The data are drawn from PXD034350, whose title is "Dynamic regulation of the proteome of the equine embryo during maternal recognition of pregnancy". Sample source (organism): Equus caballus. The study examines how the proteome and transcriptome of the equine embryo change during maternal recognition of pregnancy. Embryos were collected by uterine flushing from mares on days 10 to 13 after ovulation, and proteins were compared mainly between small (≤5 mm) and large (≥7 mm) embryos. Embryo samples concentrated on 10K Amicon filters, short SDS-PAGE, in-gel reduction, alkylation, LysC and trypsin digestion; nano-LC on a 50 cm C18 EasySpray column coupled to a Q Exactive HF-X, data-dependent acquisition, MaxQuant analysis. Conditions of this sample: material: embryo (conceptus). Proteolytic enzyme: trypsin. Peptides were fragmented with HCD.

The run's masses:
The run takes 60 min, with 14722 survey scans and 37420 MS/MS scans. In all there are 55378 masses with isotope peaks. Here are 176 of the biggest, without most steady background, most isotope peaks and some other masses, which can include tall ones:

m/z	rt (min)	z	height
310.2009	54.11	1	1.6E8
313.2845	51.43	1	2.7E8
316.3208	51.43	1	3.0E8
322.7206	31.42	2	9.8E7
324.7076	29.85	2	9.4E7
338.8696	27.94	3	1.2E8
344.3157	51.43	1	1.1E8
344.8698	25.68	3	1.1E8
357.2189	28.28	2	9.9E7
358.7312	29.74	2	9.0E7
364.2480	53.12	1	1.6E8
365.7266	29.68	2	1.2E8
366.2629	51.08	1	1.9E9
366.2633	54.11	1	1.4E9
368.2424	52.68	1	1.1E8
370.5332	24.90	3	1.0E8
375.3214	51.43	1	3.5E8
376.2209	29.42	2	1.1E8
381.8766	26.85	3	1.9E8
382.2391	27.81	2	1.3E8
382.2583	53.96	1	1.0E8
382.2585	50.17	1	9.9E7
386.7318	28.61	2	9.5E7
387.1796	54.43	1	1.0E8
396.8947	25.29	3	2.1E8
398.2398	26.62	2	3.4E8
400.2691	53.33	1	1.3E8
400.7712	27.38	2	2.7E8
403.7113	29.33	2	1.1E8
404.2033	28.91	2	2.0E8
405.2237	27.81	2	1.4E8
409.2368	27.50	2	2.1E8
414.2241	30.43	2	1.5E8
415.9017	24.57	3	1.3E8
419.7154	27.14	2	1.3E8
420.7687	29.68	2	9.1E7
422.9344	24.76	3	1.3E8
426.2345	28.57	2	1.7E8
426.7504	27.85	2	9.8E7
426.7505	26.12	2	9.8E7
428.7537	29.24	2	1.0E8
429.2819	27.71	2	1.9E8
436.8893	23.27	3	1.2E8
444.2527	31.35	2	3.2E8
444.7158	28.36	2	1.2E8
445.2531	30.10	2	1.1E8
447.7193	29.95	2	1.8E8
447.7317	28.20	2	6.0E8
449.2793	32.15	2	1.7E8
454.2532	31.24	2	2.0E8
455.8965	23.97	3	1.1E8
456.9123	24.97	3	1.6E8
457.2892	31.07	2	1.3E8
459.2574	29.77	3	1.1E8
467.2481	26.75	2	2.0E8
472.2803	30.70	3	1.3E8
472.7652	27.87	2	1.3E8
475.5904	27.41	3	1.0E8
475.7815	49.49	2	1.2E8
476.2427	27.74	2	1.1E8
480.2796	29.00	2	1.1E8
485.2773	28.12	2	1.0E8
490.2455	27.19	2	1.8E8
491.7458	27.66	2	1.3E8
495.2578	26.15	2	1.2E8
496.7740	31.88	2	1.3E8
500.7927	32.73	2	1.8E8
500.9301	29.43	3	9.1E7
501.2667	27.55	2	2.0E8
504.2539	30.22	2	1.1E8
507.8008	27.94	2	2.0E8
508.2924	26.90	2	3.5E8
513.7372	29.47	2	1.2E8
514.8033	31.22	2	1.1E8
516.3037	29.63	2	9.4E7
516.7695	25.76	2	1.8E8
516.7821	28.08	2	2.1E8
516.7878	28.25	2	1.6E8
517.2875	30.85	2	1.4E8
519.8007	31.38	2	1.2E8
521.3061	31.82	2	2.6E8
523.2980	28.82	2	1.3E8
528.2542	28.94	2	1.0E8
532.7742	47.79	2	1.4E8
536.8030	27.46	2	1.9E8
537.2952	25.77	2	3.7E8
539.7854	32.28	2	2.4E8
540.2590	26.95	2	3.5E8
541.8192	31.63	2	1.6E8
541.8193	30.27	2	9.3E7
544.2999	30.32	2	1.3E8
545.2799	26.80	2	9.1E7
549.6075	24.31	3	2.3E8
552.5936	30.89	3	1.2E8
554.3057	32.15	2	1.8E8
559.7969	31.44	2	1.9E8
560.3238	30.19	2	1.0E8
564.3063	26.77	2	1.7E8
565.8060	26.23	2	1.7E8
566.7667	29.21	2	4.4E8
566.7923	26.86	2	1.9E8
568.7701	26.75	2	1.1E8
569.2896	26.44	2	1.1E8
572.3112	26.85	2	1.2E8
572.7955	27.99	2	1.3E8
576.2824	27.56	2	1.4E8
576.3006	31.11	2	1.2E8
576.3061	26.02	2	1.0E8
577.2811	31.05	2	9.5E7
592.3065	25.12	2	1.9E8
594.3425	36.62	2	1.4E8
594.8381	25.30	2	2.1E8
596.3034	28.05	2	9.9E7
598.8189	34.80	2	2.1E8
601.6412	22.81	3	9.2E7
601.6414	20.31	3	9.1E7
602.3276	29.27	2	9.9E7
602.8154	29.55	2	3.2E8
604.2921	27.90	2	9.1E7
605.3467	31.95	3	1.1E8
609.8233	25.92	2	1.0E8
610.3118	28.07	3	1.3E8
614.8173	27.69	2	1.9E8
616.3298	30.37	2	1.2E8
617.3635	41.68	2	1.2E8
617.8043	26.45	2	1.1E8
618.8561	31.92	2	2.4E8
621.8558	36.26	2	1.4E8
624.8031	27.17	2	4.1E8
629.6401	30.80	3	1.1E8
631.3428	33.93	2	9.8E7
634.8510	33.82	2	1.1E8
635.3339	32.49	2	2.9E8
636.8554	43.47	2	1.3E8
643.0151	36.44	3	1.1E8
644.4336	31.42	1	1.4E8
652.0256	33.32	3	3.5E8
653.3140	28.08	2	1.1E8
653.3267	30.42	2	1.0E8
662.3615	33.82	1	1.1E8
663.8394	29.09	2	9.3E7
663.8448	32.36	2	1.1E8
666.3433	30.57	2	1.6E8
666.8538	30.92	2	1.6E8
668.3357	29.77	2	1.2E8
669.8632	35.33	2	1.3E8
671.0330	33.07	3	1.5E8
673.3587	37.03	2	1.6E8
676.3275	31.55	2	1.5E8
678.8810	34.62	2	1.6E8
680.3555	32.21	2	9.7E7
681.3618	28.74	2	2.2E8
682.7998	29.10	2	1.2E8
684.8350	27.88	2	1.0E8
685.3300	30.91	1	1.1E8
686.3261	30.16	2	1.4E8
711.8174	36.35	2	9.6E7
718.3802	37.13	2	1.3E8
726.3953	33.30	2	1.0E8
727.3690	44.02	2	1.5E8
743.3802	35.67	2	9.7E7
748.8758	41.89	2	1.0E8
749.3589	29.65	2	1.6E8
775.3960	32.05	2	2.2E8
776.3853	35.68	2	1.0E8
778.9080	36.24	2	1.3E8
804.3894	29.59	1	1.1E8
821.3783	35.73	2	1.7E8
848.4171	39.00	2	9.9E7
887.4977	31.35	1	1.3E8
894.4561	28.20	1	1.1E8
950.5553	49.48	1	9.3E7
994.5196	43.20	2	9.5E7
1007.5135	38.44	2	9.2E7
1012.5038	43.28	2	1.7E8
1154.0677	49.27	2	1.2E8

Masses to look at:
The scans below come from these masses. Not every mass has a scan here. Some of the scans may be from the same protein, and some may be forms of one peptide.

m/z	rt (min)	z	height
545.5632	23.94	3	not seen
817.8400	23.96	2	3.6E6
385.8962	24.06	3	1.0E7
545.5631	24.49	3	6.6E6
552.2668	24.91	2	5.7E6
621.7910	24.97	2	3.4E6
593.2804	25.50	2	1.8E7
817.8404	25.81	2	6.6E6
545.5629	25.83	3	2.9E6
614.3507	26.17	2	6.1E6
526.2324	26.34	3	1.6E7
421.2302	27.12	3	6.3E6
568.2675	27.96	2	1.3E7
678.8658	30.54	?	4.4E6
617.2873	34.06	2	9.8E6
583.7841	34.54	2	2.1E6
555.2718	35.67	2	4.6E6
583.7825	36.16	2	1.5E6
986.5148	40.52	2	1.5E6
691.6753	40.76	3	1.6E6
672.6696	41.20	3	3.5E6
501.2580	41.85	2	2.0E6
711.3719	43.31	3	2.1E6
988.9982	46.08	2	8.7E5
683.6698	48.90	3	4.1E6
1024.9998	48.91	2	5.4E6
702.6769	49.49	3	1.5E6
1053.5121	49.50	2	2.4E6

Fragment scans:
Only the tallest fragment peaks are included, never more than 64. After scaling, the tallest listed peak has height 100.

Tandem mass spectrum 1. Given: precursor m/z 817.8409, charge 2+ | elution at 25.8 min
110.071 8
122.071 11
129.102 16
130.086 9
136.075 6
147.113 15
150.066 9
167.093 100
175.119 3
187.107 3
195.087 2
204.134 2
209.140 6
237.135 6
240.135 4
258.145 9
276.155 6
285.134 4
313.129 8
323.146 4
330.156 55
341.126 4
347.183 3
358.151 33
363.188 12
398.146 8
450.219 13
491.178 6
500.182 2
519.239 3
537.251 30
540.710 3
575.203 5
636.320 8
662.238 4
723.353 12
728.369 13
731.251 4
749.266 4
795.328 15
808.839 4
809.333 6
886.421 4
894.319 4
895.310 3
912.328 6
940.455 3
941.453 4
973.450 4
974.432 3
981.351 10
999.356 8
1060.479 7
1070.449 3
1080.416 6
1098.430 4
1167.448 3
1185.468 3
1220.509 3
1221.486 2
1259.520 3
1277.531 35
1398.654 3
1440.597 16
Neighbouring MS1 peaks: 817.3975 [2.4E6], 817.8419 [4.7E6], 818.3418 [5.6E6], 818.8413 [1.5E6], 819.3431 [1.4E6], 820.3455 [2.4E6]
Possible identities: {"H(cam)YGC(cam)SSYSVSSSEK": "85%"}
Ions assigned: y1 = 147.113, y2 = 276.155, y3 = 363.188, y4 = 450.219, y5 = 537.251, y6 = 636.320, y7 = 723.353, y8 = 886.421, y9 = 973.450, y10 = 1060.479, y11 = 1220.509, y12 = 1277.531, y13 = 1440.597, b2 = 358.151, b4 = 575.203, b5 = 662.238, b6 = 749.266, b7 = 912.328, b8 = 999.356, b8²⁺ = 500.182, b9 = 1098.430, b10 = 1185.468, y1-H2O = 129.102, y1-NH3 = 130.086, y2-H2O = 258.145, y5-H2O = 519.239, y12-H2O = 1259.520, b6-H2O = 731.251, b7-H2O = 894.319, b8-H2O = 981.351, b8-H2O²⁺ = 491.178, b9-H2O = 1080.416, b9-H2O²⁺ = 540.710, b10-H2O = 1167.448, a1 = 167.093, a2 = 330.156, parent-H2O²⁺ = 808.839, parent-NH3²⁺ = 809.333, int(SV) = 187.107, imm H = 110.071, imm Y = 136.075

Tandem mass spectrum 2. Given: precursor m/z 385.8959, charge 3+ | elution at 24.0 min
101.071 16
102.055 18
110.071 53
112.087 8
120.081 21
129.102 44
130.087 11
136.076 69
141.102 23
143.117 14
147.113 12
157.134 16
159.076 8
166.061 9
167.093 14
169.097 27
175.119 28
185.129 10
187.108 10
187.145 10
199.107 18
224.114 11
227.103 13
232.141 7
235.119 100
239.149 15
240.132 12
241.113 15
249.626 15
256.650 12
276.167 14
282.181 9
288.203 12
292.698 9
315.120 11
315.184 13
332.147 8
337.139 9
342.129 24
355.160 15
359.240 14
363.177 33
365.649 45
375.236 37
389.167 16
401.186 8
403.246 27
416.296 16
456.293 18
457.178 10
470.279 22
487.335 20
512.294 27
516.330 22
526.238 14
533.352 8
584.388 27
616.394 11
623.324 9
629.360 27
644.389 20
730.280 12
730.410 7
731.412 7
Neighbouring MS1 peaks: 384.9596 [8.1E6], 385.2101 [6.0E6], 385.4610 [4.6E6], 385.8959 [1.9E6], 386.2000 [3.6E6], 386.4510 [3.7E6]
Possible identities: {"RVFLQHVTR": "99%"}
Ions assigned: y1 = 175.119, y2 = 276.167, y3 = 375.236, y4 = 512.294, y4²⁺ = 256.650, b3 = 403.246, b4 = 516.330, b5 = 644.389, y5-NH3 = 623.324, b2-NH3 = 239.149, b2-NH3²⁺ = 120.081, a5 = 616.394, imm Q = 101.071, imm H = 110.071, imm R-NH3 = 112.087

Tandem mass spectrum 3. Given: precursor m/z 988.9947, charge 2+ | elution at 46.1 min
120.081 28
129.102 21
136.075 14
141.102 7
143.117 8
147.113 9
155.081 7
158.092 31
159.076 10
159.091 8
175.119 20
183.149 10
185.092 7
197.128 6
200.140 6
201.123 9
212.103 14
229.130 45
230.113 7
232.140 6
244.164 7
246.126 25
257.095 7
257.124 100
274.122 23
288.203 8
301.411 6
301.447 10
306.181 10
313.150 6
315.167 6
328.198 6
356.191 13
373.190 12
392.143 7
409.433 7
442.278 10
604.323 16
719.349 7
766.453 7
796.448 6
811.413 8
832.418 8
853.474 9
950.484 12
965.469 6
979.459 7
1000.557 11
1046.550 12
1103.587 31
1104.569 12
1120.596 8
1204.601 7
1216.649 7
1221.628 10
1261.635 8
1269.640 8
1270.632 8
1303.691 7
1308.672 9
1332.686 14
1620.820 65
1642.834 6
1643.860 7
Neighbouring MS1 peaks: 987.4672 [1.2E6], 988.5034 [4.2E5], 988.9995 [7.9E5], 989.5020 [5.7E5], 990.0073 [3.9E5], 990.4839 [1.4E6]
Possible identities: {"LSSQEESIGTLLDGIVC(cam)R": "90%"}
Ions assigned: y1 = 175.119, y5 = 604.323, y6 = 719.349, y7 = 832.418, y9 = 1046.550, y10 = 1103.587, y11 = 1216.649, y12 = 1303.691, b2 = 201.123, b16 = 1642.834, y1-NH3 = 158.092

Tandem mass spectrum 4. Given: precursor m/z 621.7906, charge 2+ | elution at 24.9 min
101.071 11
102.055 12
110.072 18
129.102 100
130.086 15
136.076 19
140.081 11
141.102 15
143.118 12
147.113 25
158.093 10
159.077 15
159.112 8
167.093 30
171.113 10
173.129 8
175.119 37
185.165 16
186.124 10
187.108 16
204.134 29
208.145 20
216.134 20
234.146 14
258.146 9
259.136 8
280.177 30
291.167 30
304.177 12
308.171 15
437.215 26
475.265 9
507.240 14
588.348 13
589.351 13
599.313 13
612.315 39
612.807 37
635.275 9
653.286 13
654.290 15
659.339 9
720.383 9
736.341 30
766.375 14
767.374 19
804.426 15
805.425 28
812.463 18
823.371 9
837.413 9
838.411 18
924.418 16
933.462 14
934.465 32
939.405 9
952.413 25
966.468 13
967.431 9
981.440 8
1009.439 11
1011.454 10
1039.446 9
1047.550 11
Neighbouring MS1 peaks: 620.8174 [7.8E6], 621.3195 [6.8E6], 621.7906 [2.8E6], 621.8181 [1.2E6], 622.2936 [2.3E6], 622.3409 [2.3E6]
Possible identities: {"RFPGYDSE(cam)SK": "70%"}
Ions assigned: y1 = 147.113, y2 = 234.146, y4 = 507.240, y8 = 939.405, b2 = 304.177, b6 = 736.341, b7 = 823.371, b8 = 1009.439, y1-H2O = 129.102, y1-NH3 = 130.086, y2-H2O = 216.134, a8 = 981.440, imm Y = 136.076

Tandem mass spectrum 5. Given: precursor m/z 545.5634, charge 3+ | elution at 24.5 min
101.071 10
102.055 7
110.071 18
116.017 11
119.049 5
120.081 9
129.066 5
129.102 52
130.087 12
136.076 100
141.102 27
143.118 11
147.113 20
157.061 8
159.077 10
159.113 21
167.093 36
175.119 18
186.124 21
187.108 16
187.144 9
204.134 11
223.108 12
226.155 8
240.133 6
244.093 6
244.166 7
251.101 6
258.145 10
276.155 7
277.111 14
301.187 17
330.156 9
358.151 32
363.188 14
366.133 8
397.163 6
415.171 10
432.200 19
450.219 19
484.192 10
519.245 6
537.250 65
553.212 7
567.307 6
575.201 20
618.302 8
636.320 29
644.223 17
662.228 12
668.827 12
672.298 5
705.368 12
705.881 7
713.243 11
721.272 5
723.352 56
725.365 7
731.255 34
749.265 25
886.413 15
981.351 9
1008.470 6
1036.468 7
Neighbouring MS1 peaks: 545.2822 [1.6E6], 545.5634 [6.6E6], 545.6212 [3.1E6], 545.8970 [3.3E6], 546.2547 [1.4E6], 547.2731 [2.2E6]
Possible identities: {"H(cam)YGC(cam)SSYSVSSSEK": "45%", "(cam)-HYGC(cam)SSYSVSSSEK": "25%"}
The peaks do not settle the modification site.
Ions assigned under the best match: y1 = 147.113, y2 = 276.155, y3 = 363.188, y4 = 450.219, y5 = 537.250, y6 = 636.320, y7 = 723.352, y8 = 886.413, b2 = 358.151, b3 = 415.171, b4 = 575.201, b5 = 662.228, b6 = 749.265, y1-H2O = 129.102, y1-NH3 = 130.087, y2-H2O = 258.145, y5-H2O = 519.245, y6-H2O = 618.302, b3-H2O = 397.163, b5-H2O = 644.223, b6-H2O = 731.255, b6-H2O²⁺ = 366.133, b8-H2O = 981.351, a1 = 167.093, a2 = 330.156, a6 = 721.272, int(SV-CO) = 159.113, int(SV) = 187.108, int(SY-CO) = 223.108, int(SY) = 251.101, imm E = 102.055, imm H = 110.071, imm Y = 136.076

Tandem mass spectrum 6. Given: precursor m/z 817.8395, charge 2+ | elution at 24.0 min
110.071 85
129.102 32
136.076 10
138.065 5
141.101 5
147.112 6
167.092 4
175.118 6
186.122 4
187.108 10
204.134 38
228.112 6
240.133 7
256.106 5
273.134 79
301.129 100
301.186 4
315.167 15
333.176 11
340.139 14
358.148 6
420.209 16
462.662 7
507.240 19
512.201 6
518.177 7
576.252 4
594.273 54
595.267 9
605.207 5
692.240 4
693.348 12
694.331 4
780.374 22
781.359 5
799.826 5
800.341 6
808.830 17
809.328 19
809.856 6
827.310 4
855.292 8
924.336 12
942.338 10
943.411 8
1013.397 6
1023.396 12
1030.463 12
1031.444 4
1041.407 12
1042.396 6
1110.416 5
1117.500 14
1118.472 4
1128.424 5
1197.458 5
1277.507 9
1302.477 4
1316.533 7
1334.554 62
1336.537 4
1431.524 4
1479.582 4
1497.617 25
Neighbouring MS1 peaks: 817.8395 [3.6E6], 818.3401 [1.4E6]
Possible identities: {"HYGC(cam)SSYSVSSSEK(cam)": "50%", "HYGC(cam)SSYSVSSSE(cam)K": "25%"}
The peaks do not settle the modification site.
Ions assigned under the best match: y1 = 204.134, y2 = 333.176, y3 = 420.209, y4 = 507.240, y5 = 594.273, y6 = 693.348, y7 = 780.374, y9 = 1030.463, y10 = 1117.500, y11 = 1277.507, y12 = 1334.554, y13 = 1497.617, b2 = 301.129, b3 = 358.148, b4 = 518.177, b5 = 605.207, b6 = 692.240, b7 = 855.292, b8 = 942.338, b9 = 1041.407, b10 = 1128.424, b13 = 1431.524, y1-H2O = 186.122, y1-NH3 = 187.108, y2-H2O = 315.167, y5-H2O = 576.252, y12-H2O = 1316.533, y13-H2O = 1479.582, b3-H2O = 340.139, b8-H2O = 924.336, b8-H2O²⁺ = 462.662, b9-H2O = 1023.396, b9-H2O²⁺ = 512.201, b10-H2O = 1110.416, b11-H2O = 1197.458, a2 = 273.134, a7 = 827.310, parent-H2O²⁺ = 808.830, parent-NH3²⁺ = 809.328, imm H = 110.071, imm Y = 136.076

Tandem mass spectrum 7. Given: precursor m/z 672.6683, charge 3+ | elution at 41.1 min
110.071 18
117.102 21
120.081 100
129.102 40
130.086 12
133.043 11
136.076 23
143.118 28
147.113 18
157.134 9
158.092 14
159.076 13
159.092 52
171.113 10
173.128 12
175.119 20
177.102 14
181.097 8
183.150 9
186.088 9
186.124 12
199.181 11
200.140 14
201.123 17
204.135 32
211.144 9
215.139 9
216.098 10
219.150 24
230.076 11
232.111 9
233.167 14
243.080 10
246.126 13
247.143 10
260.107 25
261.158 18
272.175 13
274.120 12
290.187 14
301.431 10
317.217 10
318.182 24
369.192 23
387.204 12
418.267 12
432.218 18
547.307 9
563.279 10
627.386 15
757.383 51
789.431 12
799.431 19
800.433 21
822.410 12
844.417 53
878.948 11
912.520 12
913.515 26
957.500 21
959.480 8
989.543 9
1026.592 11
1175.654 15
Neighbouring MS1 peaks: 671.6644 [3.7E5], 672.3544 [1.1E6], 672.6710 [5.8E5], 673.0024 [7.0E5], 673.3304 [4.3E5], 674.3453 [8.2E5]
Possible identities: {"VC(cam)IDSEHSVDTLLETLGK": "99%"}
Ions assigned: y1 = 147.113, y2 = 204.135, y3 = 317.217, y4 = 418.267, y5 = 547.307, y9 = 989.543, y11 = 1175.654, y15²⁺ = 822.410, y16²⁺ = 878.948, b2 = 260.107, y1-H2O = 129.102, y1-NH3 = 130.086, y2-H2O = 186.124, y4-NH3²⁺ = 201.123, a2 = 232.111, imm H = 110.071, imm C(cam) = 133.043

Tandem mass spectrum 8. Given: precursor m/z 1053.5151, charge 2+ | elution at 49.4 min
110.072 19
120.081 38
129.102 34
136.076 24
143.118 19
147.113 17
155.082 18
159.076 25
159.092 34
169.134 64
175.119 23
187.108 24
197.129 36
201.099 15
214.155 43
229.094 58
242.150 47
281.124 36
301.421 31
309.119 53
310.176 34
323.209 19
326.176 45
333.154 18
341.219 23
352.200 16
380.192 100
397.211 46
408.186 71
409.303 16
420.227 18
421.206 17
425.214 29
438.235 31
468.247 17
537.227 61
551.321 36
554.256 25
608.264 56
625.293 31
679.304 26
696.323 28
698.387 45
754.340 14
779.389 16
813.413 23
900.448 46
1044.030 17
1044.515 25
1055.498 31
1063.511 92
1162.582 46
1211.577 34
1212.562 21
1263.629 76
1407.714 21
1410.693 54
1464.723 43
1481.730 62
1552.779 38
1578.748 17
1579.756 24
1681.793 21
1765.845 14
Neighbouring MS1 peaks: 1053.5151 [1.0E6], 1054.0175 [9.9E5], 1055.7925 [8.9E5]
Possible identities: no reliable match

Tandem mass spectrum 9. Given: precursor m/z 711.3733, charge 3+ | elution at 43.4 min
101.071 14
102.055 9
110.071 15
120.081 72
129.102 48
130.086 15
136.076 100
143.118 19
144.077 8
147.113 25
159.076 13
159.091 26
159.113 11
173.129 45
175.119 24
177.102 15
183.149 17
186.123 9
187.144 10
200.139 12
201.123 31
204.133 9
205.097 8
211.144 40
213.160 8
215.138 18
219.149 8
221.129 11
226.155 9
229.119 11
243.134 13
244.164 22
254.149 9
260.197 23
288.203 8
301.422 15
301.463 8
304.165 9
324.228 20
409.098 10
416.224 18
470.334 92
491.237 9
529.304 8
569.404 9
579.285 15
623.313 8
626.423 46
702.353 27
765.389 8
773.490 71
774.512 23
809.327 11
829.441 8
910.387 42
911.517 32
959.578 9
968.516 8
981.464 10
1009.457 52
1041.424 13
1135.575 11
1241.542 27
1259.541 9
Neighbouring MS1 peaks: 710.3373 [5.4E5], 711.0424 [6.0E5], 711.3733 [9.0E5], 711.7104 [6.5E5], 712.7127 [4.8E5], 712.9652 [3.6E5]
Possible identities: {"TVIGDHGDDVYSVFGVPLIK picked at isotope +1": "99%"}
Ions assigned: y1 = 147.113, y2 = 260.197, y3²⁺ = 187.144, y4 = 470.334, y5 = 569.404, y6 = 626.423, y7 = 773.490, b2 = 201.123, b6 = 623.313, b9 = 910.387, b10 = 1009.457, b12 = 1259.541, y1-H2O = 129.102, y1-NH3 = 130.086, b12-H2O = 1241.542, a2 = 173.129, a10 = 981.464, int(FG-CO) = 177.102, int(PL-CO) = 183.149, int(FG) = 205.097, int(PL) = 211.144, int(VI) = 213.160, int(GVP) = 254.149, int(VFG) = 304.165, int(PLI) = 324.228, imm H = 110.071, imm F = 120.081, imm Y = 136.076

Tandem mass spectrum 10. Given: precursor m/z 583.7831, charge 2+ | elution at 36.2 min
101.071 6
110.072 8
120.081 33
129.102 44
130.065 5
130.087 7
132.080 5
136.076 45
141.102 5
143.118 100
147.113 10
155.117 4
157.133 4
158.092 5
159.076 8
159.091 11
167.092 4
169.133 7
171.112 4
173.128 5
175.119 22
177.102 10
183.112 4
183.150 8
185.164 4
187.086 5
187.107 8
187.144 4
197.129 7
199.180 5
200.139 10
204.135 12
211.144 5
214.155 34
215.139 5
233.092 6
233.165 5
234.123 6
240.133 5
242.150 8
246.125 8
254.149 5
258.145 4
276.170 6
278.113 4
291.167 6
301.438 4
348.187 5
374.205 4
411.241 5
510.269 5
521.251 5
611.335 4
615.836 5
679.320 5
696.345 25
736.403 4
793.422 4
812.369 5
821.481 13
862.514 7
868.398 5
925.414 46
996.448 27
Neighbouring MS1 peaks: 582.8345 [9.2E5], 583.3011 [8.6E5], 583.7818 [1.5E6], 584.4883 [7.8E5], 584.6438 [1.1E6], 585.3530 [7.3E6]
Possible identities: {"(cam)-LAGGDWFTSR": "85%"}
Ions assigned: y1 = 175.119, y4 = 510.269, y5 = 696.345, y7 = 868.398, y8 = 925.414, y9 = 996.448, b1 = 171.112, b2 = 242.150, y1-NH3 = 158.092, y5-NH3 = 679.320, a1 = 143.118, a2 = 214.155, imm F = 120.081, imm W = 159.091

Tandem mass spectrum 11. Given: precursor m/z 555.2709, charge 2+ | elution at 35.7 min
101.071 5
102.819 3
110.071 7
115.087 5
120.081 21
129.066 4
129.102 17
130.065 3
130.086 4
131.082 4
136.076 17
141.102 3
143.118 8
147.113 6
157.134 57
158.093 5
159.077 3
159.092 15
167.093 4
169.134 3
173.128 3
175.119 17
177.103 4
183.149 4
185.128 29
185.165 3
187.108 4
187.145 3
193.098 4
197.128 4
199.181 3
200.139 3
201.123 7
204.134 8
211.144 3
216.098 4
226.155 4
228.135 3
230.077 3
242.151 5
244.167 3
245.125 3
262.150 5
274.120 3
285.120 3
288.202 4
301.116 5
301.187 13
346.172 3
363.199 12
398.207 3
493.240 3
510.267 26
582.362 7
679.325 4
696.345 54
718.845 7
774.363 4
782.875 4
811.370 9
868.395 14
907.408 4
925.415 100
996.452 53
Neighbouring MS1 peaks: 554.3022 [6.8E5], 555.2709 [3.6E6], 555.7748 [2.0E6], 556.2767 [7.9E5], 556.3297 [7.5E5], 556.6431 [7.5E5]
Against scan 10, the neutral mass is about 57.02 Da lighter. The peaks in common include scan 10's y1, y4, y5, y7, y8 and y9. Shifted by that mass: that scan's b2 to 185.128.
Possible identities: {"LAGGDWFTSR": "99%"}
Ions assigned: y1 = 175.119, y2 = 262.150, y3 = 363.199, y4 = 510.267, y5 = 696.345, y6 = 811.370, y7 = 868.395, y8 = 925.415, y9 = 996.452, b2 = 185.128, b3 = 242.151, y1-NH3 = 158.093, y2-NH3 = 245.125, y3-NH3 = 346.172, y4-NH3 = 493.240, y5-NH3 = 679.325, y8-H2O = 907.408, a2 = 157.134, int(AG-CO) = 101.071, int(AG) = 129.066, int(GGD) = 230.077, int(AGGD) = 301.116, imm F = 120.081, imm W = 159.092

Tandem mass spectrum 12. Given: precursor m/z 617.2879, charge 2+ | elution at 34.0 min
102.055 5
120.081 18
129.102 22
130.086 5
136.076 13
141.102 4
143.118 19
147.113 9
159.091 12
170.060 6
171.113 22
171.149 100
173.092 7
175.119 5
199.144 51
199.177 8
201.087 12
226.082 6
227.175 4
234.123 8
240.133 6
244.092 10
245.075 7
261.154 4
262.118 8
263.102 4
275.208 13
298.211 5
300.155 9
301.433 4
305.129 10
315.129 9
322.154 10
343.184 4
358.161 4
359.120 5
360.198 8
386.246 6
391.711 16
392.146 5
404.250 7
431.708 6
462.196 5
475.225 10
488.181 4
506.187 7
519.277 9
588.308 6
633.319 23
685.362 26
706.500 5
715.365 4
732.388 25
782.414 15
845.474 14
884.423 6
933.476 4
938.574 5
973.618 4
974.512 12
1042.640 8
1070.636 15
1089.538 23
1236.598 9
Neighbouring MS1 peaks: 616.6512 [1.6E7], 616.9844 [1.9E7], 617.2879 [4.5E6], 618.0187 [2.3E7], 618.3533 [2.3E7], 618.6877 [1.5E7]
Possible identities: no peptide assigned

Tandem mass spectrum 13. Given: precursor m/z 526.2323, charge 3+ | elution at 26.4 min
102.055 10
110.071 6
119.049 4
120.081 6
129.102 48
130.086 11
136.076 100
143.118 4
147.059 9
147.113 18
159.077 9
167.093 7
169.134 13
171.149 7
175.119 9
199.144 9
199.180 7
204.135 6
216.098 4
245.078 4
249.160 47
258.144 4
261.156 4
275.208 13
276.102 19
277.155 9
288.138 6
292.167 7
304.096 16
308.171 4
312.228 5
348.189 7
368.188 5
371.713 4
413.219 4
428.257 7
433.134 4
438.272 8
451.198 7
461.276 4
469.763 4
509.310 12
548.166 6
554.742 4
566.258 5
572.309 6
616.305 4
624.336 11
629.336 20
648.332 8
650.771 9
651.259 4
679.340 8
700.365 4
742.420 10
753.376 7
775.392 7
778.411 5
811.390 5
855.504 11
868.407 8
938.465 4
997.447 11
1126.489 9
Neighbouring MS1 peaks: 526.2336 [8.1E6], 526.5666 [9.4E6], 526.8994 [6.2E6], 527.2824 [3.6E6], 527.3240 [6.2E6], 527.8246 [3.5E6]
Possible identities: unidentified

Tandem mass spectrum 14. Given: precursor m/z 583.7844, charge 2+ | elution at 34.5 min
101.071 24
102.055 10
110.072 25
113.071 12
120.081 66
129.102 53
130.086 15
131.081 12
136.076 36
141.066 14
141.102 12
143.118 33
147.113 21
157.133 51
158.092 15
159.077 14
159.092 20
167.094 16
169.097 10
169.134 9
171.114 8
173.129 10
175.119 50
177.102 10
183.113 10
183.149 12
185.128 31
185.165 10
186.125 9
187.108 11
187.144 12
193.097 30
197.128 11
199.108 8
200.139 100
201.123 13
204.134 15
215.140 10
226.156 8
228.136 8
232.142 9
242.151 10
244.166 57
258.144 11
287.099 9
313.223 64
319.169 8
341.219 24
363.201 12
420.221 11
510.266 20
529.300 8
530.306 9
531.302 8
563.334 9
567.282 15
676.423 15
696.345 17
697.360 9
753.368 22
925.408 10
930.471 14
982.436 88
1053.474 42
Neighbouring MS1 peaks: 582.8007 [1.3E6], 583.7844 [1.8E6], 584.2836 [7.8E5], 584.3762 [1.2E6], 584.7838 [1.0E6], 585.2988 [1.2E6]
Same precursor as scan 10, but 2 min earlier. A modification may sit on another residue here, which would move the fragments between the two sites. Shared peaks include scan 10's y1, y4 and y5.
Possible identities: {"LAGGD(cam)WFTSR": "70%"}
Ions assigned: y1 = 175.119, y3 = 363.201, y4 = 510.266, y5 = 696.345, y7 = 925.408, y8 = 982.436, y9 = 1053.474, b2 = 185.128, b3 = 242.151, y1-NH3 = 158.092, a2 = 157.133, int(GGD(cam)) = 287.099, imm F = 120.081, imm W = 159.092

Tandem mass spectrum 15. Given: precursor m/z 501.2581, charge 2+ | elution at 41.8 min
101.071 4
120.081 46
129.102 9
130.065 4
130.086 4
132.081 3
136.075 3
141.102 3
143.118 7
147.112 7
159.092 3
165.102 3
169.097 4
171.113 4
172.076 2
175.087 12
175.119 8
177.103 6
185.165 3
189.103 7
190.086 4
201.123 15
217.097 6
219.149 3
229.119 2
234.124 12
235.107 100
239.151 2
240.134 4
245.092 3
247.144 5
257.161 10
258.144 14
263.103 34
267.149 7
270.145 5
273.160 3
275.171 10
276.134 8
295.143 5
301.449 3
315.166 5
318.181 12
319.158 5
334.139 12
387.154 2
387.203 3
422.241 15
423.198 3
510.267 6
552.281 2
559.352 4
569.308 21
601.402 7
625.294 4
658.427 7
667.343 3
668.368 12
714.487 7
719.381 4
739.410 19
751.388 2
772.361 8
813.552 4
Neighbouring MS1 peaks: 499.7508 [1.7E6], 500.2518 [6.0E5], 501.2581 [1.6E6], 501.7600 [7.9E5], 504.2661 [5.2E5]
Possible identities: {"DFAVFFQK": "99%"}
Ions assigned: y1 = 147.112, y2 = 275.171, y3 = 422.241, y4 = 569.308, y6 = 739.410, b2 = 263.103, b3 = 334.139, y1-H2O = 129.102, y1-NH3 = 130.086, y2-H2O = 257.161, y2-NH3 = 258.144, y4-NH3 = 552.281, b2-H2O = 245.092, a2 = 235.107, int(AV-CO) = 143.118, int(AV) = 171.113, int(VF-CO) = 219.149, int(VF) = 247.144, int(FF-CO) = 267.149, int(FQ) = 276.134, int(FF) = 295.143, int(FAV) = 318.181, imm Q = 101.071, imm F = 120.081

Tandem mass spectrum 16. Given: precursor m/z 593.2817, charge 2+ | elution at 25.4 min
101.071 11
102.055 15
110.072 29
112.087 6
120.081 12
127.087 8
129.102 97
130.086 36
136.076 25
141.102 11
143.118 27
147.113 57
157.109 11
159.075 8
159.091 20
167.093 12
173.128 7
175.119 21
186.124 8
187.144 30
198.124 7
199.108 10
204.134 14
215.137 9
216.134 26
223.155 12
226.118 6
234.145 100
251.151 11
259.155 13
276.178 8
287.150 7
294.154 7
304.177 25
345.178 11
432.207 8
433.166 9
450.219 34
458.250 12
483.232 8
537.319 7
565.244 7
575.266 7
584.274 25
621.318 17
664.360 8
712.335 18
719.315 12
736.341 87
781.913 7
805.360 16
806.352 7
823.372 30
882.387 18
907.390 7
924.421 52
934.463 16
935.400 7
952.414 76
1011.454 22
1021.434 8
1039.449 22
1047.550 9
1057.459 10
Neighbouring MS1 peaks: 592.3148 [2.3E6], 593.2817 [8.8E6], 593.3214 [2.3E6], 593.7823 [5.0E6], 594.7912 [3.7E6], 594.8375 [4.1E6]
Possible identities: {"RFPGYDSESK": "99%"}
Ions assigned: y1 = 147.113, y2 = 234.145, y4 = 450.219, y5 = 565.244, y8 = 882.387, b2 = 304.177, b4 = 458.250, b5 = 621.318, b6 = 736.341, b7 = 823.372, b8 = 952.414, b9 = 1039.449, y1-H2O = 129.102, y1-NH3 = 130.086, y2-H2O = 216.134, y3-H2O = 345.178, y4-H2O = 432.207, b2-NH3 = 287.150, b6-NH3 = 719.315, b7-H2O = 805.360, b7-NH3 = 806.352, b9-H2O = 1021.434, a2 = 276.178, a8 = 924.421, a9 = 1011.454, parent-H2O²⁺ = 584.274, imm E = 102.055, imm R-NH3 = 112.087, imm F = 120.081, imm Y = 136.076

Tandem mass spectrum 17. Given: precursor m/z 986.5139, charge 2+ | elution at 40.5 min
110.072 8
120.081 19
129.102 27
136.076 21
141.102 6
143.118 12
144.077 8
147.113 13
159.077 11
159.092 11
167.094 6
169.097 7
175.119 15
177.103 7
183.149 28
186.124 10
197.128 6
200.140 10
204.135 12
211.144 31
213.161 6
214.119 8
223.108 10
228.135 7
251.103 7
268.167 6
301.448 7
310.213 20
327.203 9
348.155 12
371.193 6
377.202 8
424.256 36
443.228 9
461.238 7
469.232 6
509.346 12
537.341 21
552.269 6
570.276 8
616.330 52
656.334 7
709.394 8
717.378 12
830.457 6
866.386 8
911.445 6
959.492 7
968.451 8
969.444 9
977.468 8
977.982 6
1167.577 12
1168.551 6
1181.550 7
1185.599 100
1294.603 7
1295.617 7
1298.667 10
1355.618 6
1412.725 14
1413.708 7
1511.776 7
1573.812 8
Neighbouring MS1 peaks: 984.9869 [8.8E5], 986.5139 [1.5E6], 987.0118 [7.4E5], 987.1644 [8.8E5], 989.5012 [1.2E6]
Possible identities: {"SYPIVNIPEELTPAATEK": "99%"}
Ions assigned: y1 = 147.113, y3 = 377.202, y6 = 616.330, y7 = 717.378, y8 = 830.457, y11 = 1185.599, y13 = 1412.725, b2 = 251.103, b3 = 348.155, b4 = 461.238, y1-H2O = 129.102, y11-H2O = 1167.577, b4-H2O = 443.228, b6-H2O = 656.334, a2 = 223.108, int(PIV) = 310.213, int(IVN) = 327.203, int(PIVN) = 424.256, int(IPEE) = 469.232, int(PIVNI) = 537.341, int(PEELT) = 570.276, imm Y = 136.076

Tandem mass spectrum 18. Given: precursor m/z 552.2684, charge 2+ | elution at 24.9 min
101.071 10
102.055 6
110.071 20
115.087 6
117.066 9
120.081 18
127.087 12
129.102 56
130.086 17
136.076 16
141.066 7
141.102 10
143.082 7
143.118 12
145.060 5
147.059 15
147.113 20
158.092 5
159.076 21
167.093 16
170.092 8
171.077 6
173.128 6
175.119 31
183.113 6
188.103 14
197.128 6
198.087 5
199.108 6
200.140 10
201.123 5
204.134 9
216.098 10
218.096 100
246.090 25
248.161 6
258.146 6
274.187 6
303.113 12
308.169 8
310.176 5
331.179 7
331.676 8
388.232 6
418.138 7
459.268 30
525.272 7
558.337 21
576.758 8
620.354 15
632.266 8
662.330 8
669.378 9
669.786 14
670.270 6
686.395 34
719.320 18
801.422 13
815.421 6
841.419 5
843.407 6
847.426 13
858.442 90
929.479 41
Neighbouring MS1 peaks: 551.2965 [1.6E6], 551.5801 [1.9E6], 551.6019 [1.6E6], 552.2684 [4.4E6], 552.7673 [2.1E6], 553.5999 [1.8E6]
Possible identities: {"(carb)-MAGDQVANVR": "85%"}
Ions assigned: y1 = 175.119, y2 = 274.187, y3 = 388.232, y4 = 459.268, y5 = 558.337, y6 = 686.395, y7 = 801.422, y8 = 858.442, y9 = 929.479, b2 = 246.090, b3 = 303.113, b4 = 418.138, y1-NH3 = 158.092, y8-NH3 = 841.419, a1 = 147.059, a2 = 218.096, imm Q = 101.071

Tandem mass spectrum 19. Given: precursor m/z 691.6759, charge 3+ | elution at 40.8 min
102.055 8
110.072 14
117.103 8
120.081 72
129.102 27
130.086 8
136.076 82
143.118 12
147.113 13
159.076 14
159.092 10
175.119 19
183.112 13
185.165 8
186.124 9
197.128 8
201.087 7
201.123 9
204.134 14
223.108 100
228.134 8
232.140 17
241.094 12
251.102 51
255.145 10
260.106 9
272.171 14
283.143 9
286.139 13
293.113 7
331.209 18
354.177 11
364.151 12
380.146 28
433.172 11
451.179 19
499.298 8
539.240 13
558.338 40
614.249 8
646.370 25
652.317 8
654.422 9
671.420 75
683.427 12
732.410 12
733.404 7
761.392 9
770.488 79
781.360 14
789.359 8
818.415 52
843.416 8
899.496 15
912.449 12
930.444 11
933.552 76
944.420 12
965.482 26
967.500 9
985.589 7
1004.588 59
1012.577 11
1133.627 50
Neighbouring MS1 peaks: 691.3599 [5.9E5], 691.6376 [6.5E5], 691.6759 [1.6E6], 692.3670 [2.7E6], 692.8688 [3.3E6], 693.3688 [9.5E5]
Possible identities: {"VC(cam)IDSEHSVDTLLE(cam)TLGK": "5%", "VC(cam)IDSEH(cam)SVDTLLETLGK": "5%", "VC(cam)IDSEHSVD(cam)TLLETLGK": "5%", "(cam)-VC(cam)IDSEHSVDTLLETLGK": "5%"}
The peaks do not settle the modification site.
Ions assigned under the best match: y1 = 147.113, y2 = 204.134, b2 = 260.106, y1-H2O = 129.102, y1-NH3 = 130.086, y2-H2O = 186.124, y4-NH3²⁺ = 201.123, imm E = 102.055, imm H = 110.072

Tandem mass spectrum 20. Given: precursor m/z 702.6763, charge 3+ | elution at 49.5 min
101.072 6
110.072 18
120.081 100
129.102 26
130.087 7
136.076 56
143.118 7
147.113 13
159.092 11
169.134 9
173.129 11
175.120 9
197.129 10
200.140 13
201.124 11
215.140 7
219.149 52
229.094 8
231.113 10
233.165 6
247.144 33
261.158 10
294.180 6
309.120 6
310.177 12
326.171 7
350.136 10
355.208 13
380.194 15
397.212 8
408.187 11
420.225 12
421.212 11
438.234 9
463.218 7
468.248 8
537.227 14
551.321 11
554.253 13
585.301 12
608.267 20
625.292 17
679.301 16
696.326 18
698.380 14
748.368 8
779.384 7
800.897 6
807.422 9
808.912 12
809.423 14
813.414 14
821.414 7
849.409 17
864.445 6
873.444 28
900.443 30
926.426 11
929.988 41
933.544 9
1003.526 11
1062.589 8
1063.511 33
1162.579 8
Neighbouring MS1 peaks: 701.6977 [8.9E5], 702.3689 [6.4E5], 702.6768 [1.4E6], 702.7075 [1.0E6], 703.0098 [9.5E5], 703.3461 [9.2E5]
Possible identities: {"(cam)-NGPVEAAFTVYSDFLQYK": "40%"}
Ions assigned: y1 = 147.113, y2 = 310.177, y3 = 438.234, y4 = 551.321, y5 = 698.380, y6 = 813.414, y7 = 900.443, y8 = 1063.511, y9 = 1162.579, b2 = 229.094, b5 = 554.253, b6 = 625.292, b7 = 696.326, y1-H2O = 129.102, y1-NH3 = 130.087, y3-H2O = 420.225, y3-NH3 = 421.212, b3-NH3 = 309.120, b4-NH3 = 408.187, b5-NH3 = 537.227, b6-NH3 = 608.267, b7-NH3 = 679.301, b9-H2O = 926.426, int(PV-CO) = 169.134, int(TV-CO) = 173.129, int(PV) = 197.129, int(TV) = 201.124, int(FL-CO) = 233.165, int(FL) = 261.158, int(PVE) = 326.171, int(SDF) = 350.136, int(SDFL) = 463.218, int(PVEAA) = 468.248, imm Q = 101.072, imm F = 120.081, imm Y = 136.076

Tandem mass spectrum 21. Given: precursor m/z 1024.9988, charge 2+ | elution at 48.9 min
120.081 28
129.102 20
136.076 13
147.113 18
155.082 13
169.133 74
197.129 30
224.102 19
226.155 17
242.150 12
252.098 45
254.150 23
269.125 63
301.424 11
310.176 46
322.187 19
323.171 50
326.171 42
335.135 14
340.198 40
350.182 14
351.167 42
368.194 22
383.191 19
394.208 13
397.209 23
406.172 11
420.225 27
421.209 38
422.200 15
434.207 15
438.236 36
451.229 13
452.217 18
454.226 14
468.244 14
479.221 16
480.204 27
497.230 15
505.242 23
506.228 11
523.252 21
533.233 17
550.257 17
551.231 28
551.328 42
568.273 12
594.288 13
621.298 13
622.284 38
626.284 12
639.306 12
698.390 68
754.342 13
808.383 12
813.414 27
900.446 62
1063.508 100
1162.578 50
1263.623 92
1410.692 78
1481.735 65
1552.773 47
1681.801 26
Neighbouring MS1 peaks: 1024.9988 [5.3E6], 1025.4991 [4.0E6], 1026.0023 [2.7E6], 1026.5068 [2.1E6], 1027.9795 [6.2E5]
Possible identities: {"NGPVEAAFTVYSDFLQYK": "99%"}
Ions assigned: y1 = 147.113, y2 = 310.176, y3 = 438.236, y5 = 698.390, y6 = 813.414, y7 = 900.446, y8 = 1063.508, y9 = 1162.578, y10 = 1263.623, y11 = 1410.692, y12 = 1481.735, y13 = 1552.773, y14 = 1681.801, b3 = 269.125, b4 = 368.194, b5 = 497.230, b6 = 568.273, b7 = 639.306, y1-H2O = 129.102, y3-H2O = 420.225, y3-NH3 = 421.209, b3-NH3 = 252.098, b4-H2O = 350.182, b4-NH3 = 351.167, b5-H2O = 479.221, b5-NH3 = 480.204, b6-H2O = 550.257, b7-H2O = 621.298, b7-NH3 = 622.284, a4 = 340.198, int(GP) = 155.082, int(PV-CO) = 169.133, int(PV) = 197.129, int(LQ) = 242.150, int(GPV) = 254.150, int(PVE) = 326.171, int(GPVE) = 383.191, int(PVEA) = 397.209, int(PVEAA) = 468.244, imm F = 120.081, imm Y = 136.076

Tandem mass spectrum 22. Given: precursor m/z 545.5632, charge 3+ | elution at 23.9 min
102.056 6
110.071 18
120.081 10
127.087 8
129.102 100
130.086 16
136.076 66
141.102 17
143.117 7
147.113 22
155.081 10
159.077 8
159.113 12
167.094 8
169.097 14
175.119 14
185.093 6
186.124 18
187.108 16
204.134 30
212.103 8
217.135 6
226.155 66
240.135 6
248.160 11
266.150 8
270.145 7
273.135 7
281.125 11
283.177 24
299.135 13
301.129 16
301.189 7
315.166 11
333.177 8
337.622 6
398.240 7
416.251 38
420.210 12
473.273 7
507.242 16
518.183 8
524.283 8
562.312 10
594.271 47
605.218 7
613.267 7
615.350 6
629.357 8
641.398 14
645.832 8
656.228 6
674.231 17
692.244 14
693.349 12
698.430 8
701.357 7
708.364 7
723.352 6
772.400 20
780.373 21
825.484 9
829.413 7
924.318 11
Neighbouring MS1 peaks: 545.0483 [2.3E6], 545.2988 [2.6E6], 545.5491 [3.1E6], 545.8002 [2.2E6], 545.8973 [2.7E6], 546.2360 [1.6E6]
Possible identities: {"HYGC(cam)SSYSVSSSE(cam)K": "75%"}
Ions assigned: y1 = 147.113, y2 = 333.177, y2²⁺ = 167.094, y3 = 420.210, y4 = 507.242, y5 = 594.271, y6 = 693.349, y7 = 780.373, b2 = 301.129, b4 = 518.183, b5 = 605.218, b6 = 692.244, y1-H2O = 129.102, y1-NH3 = 130.086, y2-H2O = 315.166, b6-H2O = 674.231, b6-H2O²⁺ = 337.622, b8-H2O = 924.318, a2 = 273.135, imm H = 110.071, imm Y = 136.076

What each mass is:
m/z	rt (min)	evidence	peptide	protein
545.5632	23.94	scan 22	HYGC(cam)SSYSVSSSE(cam)K (uncertain)	CTSB, if the peptide is right
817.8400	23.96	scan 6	HYGC(cam)SSYSVSSSEK(cam) (only a guess)	CTSB, if the peptide is right
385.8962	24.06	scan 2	RVFLQHVTR	ERMP1
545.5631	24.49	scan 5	H(cam)YGC(cam)SSYSVSSSEK (only a guess)	CTSB, if the peptide is right
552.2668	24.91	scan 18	(carb)-MAGDQVANVR	PPP2R1B
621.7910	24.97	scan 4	RFPGYDSE(cam)SK (uncertain)	RPL5, if the peptide is right
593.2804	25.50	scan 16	RFPGYDSESK	RPL5
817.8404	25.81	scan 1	H(cam)YGC(cam)SSYSVSSSEK	CTSB
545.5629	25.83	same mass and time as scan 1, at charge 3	H(cam)YGC(cam)SSYSVSSSEK	CTSB
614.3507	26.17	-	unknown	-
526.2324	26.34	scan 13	unknown	-
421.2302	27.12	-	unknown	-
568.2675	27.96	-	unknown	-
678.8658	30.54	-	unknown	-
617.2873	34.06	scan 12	unknown	-
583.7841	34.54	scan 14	LAGGD(cam)WFTSR (uncertain)	a variant or close relative of PPP2R1B, if the peptide is right
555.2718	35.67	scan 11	LAGGDWFTSR	a variant or close relative of PPP2R1B
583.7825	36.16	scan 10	(cam)-LAGGDWFTSR	a variant or close relative of PPP2R1B
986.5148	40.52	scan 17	SYPIVNIPEELTPAATEK	Carboxylic ester hydrolase (A0A9L0RRU9)
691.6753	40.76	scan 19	VC(cam)IDSEHSVDTLLE(cam)TLGK (only a guess)	Copper transport protein ATOX1 (A0A9L0RWE3), if the peptide is right
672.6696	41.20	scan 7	VC(cam)IDSEHSVDTLLETLGK	Copper transport protein ATOX1 (A0A9L0RWE3)
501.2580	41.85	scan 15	DFAVFFQK	LETM1
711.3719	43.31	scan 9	TVIGDHGDDVYSVFGVPLIK picked at isotope +1	Carboxylic ester hydrolase (A0A9L0RRU9)
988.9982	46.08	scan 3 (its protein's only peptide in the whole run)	LSSQEESIGTLLDGIVC(cam)R	EKC/KEOPS complex subunit TPRKB (A0A9L0TC47) (rests on one peptide)
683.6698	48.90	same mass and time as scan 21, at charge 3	NGPVEAAFTVYSDFLQYK	CTSB
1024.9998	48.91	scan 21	NGPVEAAFTVYSDFLQYK	CTSB
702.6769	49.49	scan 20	(cam)-NGPVEAAFTVYSDFLQYK (only a guess)	CTSB, if the peptide is right
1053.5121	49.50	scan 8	unknown	-

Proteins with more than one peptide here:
- Scans 1 and 21: 2 peptides of Cathepsin B (CTSB, A0A3Q2LB56). These scans cover residues 269-282 and 291-308 of its 384 residues. Scans 5, 6, 20 and 22 may belong here too.
- Scans 9 and 17: 2 peptides of Carboxylic ester hydrolase (LOC106782960, A0A9L0RRU9). These scans cover residues 383-400 and 461-480 of its 564 residues.
- Scans 10, 11 and 18: 2 peptides of Protein phosphatase 2 scaffold subunit Abeta (PPP2R1B, A0A3Q2I7U7) or of its close relatives. Scan 14 may belong here too.